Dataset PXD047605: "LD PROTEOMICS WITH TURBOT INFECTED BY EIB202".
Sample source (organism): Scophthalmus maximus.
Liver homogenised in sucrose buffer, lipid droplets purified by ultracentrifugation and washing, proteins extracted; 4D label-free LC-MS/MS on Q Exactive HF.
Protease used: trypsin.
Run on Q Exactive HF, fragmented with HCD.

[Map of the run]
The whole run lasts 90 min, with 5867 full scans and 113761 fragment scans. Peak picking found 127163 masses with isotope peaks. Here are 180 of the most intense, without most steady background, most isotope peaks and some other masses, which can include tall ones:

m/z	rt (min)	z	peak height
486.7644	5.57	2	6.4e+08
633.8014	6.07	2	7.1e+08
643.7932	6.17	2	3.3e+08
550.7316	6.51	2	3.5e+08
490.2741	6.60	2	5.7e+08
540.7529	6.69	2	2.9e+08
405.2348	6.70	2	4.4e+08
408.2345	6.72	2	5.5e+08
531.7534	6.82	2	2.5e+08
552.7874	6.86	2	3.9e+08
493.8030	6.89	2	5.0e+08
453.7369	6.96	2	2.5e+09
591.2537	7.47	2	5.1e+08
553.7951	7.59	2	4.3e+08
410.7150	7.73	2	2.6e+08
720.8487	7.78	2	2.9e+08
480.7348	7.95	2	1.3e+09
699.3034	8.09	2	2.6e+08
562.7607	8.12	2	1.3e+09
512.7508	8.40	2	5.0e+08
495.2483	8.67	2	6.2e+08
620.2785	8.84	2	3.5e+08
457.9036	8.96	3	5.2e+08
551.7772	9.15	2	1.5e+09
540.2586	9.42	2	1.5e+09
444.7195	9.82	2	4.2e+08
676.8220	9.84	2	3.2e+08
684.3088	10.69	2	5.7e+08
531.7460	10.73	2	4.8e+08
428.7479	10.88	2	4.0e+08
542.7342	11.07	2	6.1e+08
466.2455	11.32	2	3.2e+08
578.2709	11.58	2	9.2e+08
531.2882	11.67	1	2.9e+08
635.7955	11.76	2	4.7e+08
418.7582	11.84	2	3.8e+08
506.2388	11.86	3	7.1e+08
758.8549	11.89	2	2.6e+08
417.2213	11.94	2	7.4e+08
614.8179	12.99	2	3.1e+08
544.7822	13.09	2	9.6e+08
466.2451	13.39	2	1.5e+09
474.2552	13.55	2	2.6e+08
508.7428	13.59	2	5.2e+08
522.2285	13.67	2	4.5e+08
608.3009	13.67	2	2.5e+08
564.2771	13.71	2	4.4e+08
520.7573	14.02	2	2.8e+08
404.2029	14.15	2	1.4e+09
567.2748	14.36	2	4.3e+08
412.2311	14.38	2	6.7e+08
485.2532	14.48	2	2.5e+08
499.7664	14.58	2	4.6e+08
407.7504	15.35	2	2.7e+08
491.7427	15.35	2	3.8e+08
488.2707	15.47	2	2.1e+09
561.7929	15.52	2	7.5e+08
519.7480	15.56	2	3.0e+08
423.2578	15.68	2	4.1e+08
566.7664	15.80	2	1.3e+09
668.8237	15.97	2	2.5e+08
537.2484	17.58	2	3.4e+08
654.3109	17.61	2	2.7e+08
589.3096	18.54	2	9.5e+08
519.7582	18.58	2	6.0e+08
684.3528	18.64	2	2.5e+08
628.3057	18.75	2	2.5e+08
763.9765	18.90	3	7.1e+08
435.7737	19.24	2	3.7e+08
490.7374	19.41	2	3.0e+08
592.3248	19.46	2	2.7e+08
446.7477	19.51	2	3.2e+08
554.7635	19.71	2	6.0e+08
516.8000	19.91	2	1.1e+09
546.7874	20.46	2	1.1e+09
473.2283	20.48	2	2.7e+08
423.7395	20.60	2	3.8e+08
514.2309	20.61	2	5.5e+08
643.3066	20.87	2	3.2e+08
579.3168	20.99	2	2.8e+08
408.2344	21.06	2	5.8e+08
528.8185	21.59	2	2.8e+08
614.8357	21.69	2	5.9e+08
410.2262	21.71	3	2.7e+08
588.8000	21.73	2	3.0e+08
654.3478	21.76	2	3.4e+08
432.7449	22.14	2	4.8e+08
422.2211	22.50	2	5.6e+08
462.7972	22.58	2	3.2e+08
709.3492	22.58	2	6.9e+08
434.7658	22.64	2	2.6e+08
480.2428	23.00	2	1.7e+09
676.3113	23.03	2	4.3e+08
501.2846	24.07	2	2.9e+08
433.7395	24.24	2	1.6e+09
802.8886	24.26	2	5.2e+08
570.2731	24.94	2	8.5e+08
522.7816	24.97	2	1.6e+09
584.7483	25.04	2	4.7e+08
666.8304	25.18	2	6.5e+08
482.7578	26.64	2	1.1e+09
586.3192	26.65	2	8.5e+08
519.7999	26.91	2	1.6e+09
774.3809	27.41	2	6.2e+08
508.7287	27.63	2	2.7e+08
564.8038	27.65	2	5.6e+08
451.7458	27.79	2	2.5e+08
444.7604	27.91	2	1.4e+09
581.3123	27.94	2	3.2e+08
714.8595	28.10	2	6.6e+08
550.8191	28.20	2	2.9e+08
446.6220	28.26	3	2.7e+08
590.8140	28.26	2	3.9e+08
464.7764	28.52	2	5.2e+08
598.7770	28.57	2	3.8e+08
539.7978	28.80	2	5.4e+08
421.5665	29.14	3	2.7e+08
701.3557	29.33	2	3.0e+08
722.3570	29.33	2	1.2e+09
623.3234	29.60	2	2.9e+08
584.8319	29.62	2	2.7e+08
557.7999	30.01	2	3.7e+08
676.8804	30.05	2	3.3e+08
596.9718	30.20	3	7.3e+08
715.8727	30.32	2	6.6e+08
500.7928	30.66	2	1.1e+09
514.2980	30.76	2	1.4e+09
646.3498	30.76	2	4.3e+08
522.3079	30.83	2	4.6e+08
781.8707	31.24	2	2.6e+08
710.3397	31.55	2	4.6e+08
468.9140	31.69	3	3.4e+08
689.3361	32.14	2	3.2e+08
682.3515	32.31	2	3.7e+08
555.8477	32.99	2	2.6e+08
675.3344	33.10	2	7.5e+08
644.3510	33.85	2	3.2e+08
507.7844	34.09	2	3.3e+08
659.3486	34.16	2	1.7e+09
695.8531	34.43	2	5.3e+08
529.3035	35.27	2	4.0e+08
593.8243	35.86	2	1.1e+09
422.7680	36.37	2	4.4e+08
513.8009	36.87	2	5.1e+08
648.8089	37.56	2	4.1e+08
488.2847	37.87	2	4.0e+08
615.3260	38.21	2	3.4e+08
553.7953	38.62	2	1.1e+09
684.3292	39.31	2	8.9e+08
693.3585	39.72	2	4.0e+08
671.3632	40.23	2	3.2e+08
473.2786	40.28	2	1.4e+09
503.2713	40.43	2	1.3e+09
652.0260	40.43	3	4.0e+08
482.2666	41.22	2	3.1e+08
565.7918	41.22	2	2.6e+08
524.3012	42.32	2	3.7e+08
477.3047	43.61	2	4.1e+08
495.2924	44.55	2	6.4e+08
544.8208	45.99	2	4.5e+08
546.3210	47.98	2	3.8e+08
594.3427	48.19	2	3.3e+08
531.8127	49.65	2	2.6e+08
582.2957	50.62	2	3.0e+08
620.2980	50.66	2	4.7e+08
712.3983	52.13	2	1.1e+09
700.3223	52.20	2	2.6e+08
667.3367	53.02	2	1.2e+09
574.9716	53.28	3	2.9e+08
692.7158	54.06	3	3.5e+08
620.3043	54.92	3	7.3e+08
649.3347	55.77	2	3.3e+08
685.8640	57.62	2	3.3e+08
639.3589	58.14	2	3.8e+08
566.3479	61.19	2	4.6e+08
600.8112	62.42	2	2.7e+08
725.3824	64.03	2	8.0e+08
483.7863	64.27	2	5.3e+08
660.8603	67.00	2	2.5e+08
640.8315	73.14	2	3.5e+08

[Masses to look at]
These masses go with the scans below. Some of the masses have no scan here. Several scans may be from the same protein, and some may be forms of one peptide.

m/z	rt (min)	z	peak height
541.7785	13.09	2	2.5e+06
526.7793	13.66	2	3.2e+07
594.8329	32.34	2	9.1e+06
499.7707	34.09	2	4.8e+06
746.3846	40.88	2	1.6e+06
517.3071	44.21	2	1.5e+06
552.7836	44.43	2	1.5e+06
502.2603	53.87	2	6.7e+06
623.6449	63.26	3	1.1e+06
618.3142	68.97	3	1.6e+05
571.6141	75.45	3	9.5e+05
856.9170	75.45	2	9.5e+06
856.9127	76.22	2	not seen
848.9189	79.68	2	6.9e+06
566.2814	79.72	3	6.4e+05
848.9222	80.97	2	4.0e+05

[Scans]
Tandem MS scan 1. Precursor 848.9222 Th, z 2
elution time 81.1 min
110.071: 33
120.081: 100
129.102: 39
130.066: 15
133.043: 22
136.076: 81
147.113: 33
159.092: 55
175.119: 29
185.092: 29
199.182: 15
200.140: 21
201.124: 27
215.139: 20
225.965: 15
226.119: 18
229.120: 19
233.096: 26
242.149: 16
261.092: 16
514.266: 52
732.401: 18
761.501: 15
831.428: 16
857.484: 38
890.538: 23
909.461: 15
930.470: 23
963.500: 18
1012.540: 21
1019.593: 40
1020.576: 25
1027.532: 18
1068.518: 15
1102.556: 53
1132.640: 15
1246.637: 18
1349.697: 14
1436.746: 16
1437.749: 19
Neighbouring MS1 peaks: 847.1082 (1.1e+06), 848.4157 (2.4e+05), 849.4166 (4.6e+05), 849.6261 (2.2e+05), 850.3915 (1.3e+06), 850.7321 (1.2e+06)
Assignments:
ion	m/z
immonium F	120.081
y1-H2O+	129.102
immonium C(cam)	133.043
y1+	147.113
a2+	233.096
b2+	261.092
y7+	761.501
y8+	890.538
y9+	1019.593
y10+	1132.640
y12+	1349.697
y13+	1436.746
y13+ iso1	1437.749
ID: EMSGC(+57.02)LEEAFLAIVK
Estimated confidence: very high, 99%

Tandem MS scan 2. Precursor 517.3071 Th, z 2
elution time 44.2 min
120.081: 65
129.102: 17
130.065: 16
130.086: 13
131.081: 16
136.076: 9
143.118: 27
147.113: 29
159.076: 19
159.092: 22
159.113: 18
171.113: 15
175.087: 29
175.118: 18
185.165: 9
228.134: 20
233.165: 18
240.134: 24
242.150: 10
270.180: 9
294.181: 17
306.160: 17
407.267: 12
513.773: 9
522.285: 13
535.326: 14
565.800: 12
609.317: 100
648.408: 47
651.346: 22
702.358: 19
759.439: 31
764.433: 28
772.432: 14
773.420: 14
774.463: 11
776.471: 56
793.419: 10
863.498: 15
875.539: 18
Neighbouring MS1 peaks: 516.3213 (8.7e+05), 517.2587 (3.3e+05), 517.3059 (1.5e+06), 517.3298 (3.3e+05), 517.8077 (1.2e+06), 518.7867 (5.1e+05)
Assignments:
ion	m/z
immonium F	120.081
y1-H2O+	129.102
y1-NH3+	130.086
a2+	131.081
y1+	147.113
b2+	159.076
int. VQ	228.134
b3-H2O+	240.134
int. QL	242.150
y2+	294.181
y3+	407.267
y4+	535.326
y5+	648.408
y6-NH3+	759.439
y6+	776.471
y7+	875.539
ID: ASVQLQLFK
Estimated confidence: very high, 99%

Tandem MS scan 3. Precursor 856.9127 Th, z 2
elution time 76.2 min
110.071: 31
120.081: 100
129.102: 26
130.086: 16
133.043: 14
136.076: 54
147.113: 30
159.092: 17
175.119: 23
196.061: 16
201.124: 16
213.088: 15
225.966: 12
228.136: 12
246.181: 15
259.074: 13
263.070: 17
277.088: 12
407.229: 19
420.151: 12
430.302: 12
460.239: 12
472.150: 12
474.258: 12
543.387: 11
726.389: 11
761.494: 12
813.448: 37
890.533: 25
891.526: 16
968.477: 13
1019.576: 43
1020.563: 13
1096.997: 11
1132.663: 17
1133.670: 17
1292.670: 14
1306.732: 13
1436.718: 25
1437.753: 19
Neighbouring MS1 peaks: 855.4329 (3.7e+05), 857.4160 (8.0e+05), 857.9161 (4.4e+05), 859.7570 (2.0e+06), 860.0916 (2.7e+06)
Compared with scan 1, the neutral mass is about 15.98 Da heavier. The peaks in common include scan 1's y1+, y7+, y8+, y9+ and y10+.
Assignments:
ion	m/z
immonium F	120.081
y1-H2O+	129.102
y1-NH3+	130.086
immonium C(cam)	133.043
y1+	147.113
b2-CH4SO+	213.088
y2+	246.181
b2-H2O+	259.074
b2+	277.088
y4+	430.302
y5+	543.387
y7+	761.494
y8+	890.533
y9+	1019.576
y10+	1132.663
y10+ iso1	1133.670
ID: EM(+15.99)SGC(+57.02)LEEAFLAIVK
Estimated confidence: very high, 99%

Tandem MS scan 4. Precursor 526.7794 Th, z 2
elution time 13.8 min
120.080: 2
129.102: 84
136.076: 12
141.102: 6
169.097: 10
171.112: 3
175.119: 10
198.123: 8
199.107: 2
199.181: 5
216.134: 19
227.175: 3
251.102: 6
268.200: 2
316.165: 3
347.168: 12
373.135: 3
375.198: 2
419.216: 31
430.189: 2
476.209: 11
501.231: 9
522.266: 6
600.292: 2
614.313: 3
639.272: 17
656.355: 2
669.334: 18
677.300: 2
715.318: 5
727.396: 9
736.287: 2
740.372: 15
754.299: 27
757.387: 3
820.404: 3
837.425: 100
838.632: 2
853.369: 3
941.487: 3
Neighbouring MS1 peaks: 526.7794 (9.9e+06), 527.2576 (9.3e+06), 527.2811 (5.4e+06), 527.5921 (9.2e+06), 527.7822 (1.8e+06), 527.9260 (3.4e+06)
Assignments:
ion	m/z
immonium F	120.080
int. PA-CO	141.102
int. PA	169.097
y1+	175.119
b2-H2O+	198.123
b2-NH3+	199.107
b2+	216.134
int. PAF	316.165
y3+	375.198
y7++	419.216
y4+	522.266
y5+	669.334
y6+	740.372
y7-NH3+	820.404
y7+	837.425
ID: SKPAFFAER
Estimated confidence: very high, 99%

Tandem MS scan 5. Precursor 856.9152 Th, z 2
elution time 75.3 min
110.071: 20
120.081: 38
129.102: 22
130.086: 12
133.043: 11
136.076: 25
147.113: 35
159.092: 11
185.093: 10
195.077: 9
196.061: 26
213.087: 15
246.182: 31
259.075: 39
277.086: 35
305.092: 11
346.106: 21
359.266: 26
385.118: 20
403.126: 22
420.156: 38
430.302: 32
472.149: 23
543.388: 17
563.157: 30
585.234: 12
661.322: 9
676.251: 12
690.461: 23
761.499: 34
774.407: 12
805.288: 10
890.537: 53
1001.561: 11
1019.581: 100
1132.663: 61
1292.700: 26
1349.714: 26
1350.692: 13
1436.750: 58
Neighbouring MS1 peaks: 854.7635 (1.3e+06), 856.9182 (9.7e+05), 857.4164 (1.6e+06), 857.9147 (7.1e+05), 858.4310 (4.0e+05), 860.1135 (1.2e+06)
Same precursor as scan 3. Recurring here: that scan's y1+, y2+, y4+, y5+, y7+, y8+, y9+ and y10+.
Assignments:
ion	m/z
immonium F	120.081
y1-H2O+	129.102
y1-NH3+	130.086
immonium C(cam)	133.043
y1+	147.113
b2-CH4SO+	213.087
y2+	246.182
b2-H2O+	259.075
b2+	277.086
int. SGC(+57.02)	305.092
b3-H2O+	346.106
y3+	359.266
b4-H2O+	403.126
y4+	430.302
y5+	543.388
b5-H2O+	563.157
b6-H2O+	676.251
y6+	690.461
y7+	761.499
b7-H2O+	805.288
y8+	890.537
y9-H2O+	1001.561
y9+	1019.581
y10+	1132.663
y11+	1292.700
y12+	1349.714
y13+	1436.750
ID: EM(+15.99)SGC(+57.02)LEEAFLAIVK
Estimated confidence: very high, 99%

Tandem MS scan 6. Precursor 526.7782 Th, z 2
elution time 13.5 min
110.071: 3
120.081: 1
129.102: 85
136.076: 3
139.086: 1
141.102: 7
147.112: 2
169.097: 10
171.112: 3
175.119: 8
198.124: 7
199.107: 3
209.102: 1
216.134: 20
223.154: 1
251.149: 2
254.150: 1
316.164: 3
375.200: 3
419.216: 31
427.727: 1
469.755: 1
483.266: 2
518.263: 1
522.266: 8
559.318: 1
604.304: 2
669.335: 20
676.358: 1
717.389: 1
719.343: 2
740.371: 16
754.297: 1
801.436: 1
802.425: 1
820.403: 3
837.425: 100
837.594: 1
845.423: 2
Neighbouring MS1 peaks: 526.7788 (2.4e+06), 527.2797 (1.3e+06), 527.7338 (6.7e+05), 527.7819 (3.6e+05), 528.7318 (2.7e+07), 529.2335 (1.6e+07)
The same precursor as scan 4 and at about the same time. The peaks in common include scan 4's b2+, y1+, y3+, y4+, y5+, y6+, y7+ and y7++.
Assignments:
ion	m/z
immonium F	120.081
int. PA-CO	141.102
int. PA	169.097
y1+	175.119
b2-H2O+	198.124
b2-NH3+	199.107
b2+	216.134
int. PAF	316.164
y3+	375.200
y7++	419.216
y8++	483.266
parent-NH3++	518.263
y4+	522.266
y5+	669.335
y6+	740.371
y7-NH3+	820.403
y7+	837.425
ID: SKPAFFAER
Estimated confidence: very high, 99%

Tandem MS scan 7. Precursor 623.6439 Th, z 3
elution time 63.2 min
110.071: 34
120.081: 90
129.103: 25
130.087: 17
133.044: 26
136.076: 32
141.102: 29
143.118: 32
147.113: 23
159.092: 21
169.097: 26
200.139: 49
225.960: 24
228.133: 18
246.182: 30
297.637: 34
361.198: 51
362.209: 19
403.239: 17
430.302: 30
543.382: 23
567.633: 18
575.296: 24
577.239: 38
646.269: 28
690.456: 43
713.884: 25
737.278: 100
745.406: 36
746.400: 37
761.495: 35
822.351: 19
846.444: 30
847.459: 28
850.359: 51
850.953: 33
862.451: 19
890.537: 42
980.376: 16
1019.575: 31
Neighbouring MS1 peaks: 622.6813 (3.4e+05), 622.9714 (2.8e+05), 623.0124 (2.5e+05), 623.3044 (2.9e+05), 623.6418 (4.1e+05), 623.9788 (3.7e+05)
Compared with scan 5, this peptide measures about 156.09 Da heavier. Shared peaks include scan 5's y1+, y2+, y4+, y5+, y6+, y7+, y8+ and y9+.
Assignments:
ion	m/z
immonium F	120.081
y1-H2O+	129.103
y1-NH3+	130.087
immonium C(cam)	133.044
y1+	147.113
y2+	246.182
y4+	430.302
y5+	543.382
b5+	577.239
y6+	690.456
b6+	737.278
y7+	761.495
b7+	850.359
y8+	890.537
y9+	1019.575
ID: REM(+15.99)SGC(+57.02)LEEAFLAIVK
Estimated confidence: very high, 99%

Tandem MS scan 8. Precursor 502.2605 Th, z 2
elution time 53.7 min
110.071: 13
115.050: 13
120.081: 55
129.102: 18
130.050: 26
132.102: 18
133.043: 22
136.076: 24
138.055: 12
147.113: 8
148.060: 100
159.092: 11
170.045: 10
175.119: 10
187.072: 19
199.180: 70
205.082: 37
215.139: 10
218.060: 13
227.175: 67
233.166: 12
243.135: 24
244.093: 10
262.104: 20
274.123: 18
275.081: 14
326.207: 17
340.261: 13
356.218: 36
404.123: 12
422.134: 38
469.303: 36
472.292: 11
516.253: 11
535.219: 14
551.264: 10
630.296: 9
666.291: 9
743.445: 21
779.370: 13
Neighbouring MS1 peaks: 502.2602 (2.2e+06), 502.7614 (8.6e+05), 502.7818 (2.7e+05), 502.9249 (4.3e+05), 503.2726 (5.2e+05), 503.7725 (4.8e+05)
Assignments:
ion	m/z
int. GG	115.050
y1-H2O+	130.050
immonium C(cam)	133.043
y1+	148.060
y2-H2O+	187.072
a2+	199.180
y2+	205.082
int. LE-CO	215.139
int. C(+57.02)G	218.060
b2+	227.175
int. LE	243.135
y3-H2O+	244.093
y3+	262.104
int. LC(+57.02)	274.123
int. C(+57.02)GG	275.081
b3+	340.261
int. LLE	356.218
y4-H2O+	404.123
y4+	422.134
b4+	469.303
y5+	535.219
ID: ILLELC(+57.02)GGE
Estimated confidence: very high, 99%

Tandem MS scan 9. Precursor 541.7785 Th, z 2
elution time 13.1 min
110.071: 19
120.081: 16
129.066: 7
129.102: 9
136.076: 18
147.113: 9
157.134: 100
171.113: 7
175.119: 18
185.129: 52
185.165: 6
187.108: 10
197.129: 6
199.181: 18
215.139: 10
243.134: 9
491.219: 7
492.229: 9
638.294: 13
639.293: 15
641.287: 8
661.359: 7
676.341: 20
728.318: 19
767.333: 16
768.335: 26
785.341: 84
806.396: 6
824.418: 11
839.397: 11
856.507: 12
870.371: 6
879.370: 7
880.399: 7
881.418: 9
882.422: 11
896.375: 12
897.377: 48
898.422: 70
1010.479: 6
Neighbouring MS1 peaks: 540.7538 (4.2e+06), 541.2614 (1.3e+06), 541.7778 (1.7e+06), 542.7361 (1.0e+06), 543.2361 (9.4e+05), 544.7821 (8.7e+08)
Assignments:
ion	m/z
immonium Y	136.076
a2+	157.134
int. IG	171.113
y1+	175.119
b2+	185.129
y5+	641.287
y6+	728.318
y7-H2O+	767.333
y7+	785.341
y8+	898.422
ID: AIIGSSSEYR
Estimated confidence: very high, 99%

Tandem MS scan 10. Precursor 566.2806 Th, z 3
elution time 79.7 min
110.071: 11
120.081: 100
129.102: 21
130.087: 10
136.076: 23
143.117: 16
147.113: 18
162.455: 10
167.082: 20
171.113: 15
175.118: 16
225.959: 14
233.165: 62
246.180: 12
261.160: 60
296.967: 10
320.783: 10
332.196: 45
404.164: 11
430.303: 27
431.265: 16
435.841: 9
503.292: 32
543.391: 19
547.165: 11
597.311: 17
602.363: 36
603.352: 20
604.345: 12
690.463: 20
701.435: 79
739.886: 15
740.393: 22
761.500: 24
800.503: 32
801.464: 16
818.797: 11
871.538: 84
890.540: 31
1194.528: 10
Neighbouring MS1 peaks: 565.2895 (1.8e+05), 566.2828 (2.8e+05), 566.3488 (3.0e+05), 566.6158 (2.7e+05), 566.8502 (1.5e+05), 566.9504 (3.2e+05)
The same neutral mass as scan 1, in a different charge state. The peaks in common include that scan's y1+, y7+ and y8+.
Assignments:
ion	m/z
immonium F	120.081
y1-H2O+	129.102
y1-NH3+	130.087
y1+	147.113
y2+	246.180
y4+	430.303
y5+	543.391
b5-H2O+	547.165
y6+	690.463
y7+	761.500
y8+	890.540
ID: EMSGC(+57.02)LEEAFLAIVK
Estimated confidence: very high, 99%

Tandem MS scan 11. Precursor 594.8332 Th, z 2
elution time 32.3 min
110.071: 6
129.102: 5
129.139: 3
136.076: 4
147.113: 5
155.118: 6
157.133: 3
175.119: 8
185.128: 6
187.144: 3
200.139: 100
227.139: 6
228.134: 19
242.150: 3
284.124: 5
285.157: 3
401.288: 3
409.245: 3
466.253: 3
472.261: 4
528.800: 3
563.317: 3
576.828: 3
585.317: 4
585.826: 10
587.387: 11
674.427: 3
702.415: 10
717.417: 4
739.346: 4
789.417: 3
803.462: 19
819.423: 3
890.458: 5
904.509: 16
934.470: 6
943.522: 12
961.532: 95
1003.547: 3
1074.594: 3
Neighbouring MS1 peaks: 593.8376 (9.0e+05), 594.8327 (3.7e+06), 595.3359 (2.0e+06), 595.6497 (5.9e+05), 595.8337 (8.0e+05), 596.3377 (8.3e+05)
Assignments:
ion	m/z
y1+	175.119
a2+	200.139
b2+	228.134
b3+	285.157
y3+	401.288
y9-H2O++	472.261
parent-H2O++	585.826
y5+	587.387
y6+	702.415
y7+	803.462
y8+	904.509
y9-H2O+	943.522
y9+	961.532
ID: (+57.02)-GLGTTDSVLIR
Estimated confidence: low, 60%

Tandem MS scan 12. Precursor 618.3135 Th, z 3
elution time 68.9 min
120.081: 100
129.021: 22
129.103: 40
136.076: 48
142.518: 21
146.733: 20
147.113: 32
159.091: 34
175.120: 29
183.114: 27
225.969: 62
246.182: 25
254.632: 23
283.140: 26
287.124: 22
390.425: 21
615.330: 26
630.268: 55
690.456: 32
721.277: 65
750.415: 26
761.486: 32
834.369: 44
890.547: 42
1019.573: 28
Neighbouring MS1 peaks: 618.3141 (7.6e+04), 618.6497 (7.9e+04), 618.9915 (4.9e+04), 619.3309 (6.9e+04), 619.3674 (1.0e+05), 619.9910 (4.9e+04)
Against scan 7, this peptide measures about 15.99 Da lighter. Shared peaks include scan 7's y1+, y2+, y6+, y7+, y8+ and y9+. Shifted by that mass: that scan's b6+ to 721.277, b7+ to 834.369.
Assignments:
ion	m/z
immonium F	120.081
y1-H2O+	129.103
y1+	147.113
y2+	246.182
y6+	690.456
b6+	721.277
y7+	761.486
b7+	834.369
y8+	890.547
y9+	1019.573
ID: REMSGC(+57.02)LEEAFLAIVK
Estimated confidence: high, 90%

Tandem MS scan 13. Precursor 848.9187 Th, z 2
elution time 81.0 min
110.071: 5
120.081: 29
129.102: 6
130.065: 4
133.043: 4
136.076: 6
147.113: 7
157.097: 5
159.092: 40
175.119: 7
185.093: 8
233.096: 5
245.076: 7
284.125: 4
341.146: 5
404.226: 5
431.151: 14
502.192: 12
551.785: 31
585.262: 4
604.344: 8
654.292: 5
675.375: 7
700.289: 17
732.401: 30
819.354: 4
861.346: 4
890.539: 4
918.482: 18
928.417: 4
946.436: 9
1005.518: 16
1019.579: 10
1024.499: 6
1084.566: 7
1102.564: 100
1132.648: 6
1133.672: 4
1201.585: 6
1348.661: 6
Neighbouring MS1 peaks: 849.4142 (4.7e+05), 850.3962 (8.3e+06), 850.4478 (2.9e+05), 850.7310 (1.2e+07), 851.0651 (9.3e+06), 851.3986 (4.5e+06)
Same precursor as scan 1 and at about the same time. Shared peaks include scan 1's y1+, y8+, y9+ and y10+.
Assignments:
ion	m/z
immonium F	120.081
y1-H2O+	129.102
immonium C(cam)	133.043
y1+	147.113
a2+	233.096
y8+	890.539
y9+	1019.579
y10+	1132.648
ID: EMSGC(+57.02)LEEAFLAIVK
Estimated confidence: high, 90%

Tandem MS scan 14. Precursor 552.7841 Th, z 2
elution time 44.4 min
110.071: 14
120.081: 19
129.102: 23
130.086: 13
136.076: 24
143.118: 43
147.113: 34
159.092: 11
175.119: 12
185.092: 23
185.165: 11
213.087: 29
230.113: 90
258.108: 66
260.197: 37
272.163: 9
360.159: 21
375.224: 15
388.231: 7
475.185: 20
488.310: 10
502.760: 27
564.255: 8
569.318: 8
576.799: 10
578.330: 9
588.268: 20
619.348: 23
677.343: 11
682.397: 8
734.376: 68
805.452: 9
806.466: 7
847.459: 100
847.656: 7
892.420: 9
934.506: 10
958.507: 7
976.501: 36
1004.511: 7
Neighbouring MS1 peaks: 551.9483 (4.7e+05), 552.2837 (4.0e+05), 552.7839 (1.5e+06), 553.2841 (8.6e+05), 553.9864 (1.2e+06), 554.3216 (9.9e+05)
Assignments:
ion	m/z
y1-H2O+	129.102
y1-NH3+	130.086
y1+	147.113
a2+	230.113
b2+	258.108
y2+	260.197
int. IDM	360.159
y3+	375.224
int. DMLD	475.185
y4+	488.310
y5+	619.348
y6+	734.376
y7+	847.459
y8+	976.501
ID: (+57.02)-AEIDMLDIK
Estimated confidence: moderate, 80%
Alternatives: AE(+57.02)IDMLDIK - very low, 5%

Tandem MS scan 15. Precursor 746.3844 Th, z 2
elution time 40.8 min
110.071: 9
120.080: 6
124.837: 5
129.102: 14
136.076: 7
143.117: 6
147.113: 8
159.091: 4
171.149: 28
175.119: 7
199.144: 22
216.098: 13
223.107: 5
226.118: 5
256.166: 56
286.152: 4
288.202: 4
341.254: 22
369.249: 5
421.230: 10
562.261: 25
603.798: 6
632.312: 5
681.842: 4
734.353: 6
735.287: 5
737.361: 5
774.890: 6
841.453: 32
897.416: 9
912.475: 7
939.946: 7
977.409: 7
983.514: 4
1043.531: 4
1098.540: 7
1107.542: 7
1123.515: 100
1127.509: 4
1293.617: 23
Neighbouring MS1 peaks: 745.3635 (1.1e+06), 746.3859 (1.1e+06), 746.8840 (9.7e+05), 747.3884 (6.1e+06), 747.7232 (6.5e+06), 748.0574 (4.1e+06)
Assignments:
ion	m/z
y1-H2O+	129.102
immonium Y	136.076
y1+	147.113
a2+	171.149
b2+	199.144
b3+	256.166
a4+	341.254
b4+	369.249
y9++	562.261
y6+	734.353
int. PEYSEE	735.287
y7+	897.416
y9+	1123.515
y11+	1293.617
ID: VVGLPEYSEELEK
Estimated confidence: very high, 99%

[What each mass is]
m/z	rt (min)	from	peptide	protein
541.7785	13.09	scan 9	AIIGSSSEYR	Structural maintenance of chromosomes protein (A0A2U9C1W6)
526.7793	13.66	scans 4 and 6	SKPAFFAER	Annexin (A0A2U9CHK5)
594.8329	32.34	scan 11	(+57.02)-GLGTTDSVLIR (uncertain)	Annexin (A0A2U9CHK5), if the peptide is right
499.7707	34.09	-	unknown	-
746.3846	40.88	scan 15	VVGLPEYSEELEK	Structural maintenance of chromosomes protein (A0A2U9C1W6)
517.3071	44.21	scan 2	ASVQLQLFK	Structural maintenance of chromosomes protein (A0A2U9C1W6)
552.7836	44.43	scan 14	(+57.02)-AEIDMLDIK (site uncertain)	Annexin (A0A2U9CHK5)
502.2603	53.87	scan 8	ILLELC(+57.02)GGE	Annexin (A0A2U9CHK5)
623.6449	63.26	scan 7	REM(+15.99)SGC(+57.02)LEEAFLAIVK	Annexin (A0A2U9CHK5)
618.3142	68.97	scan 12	REMSGC(+57.02)LEEAFLAIVK	Annexin (A0A2U9CHK5)
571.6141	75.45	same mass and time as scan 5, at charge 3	EM(+15.99)SGC(+57.02)LEEAFLAIVK	Annexin (A0A2U9CHK5)
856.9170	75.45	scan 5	EM(+15.99)SGC(+57.02)LEEAFLAIVK	Annexin (A0A2U9CHK5)
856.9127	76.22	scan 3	EM(+15.99)SGC(+57.02)LEEAFLAIVK	Annexin (A0A2U9CHK5)
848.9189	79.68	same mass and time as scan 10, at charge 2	EMSGC(+57.02)LEEAFLAIVK	Annexin (A0A2U9CHK5)
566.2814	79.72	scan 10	EMSGC(+57.02)LEEAFLAIVK	Annexin (A0A2U9CHK5)
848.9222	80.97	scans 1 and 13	EMSGC(+57.02)LEEAFLAIVK	Annexin (A0A2U9CHK5)

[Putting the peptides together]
- Scans 1, 3, 4, 5, 6, 7, 8, 10, 12, 13 and 14: 5 peptides of Annexin (SMAX5B_003652, A0A2U9CHK5). These scans cover residues 228-243, 247-255, 278-286 and 312-320 of its 320 residues. Scan 11 may belong here too.
- Scans 2, 9 and 15: 3 peptides of Structural maintenance of chromosomes protein (F2P81_011611, A0A2U9C1W6). These scans cover residues 97-106, 111-123 and 219-227 of its 1231 residues.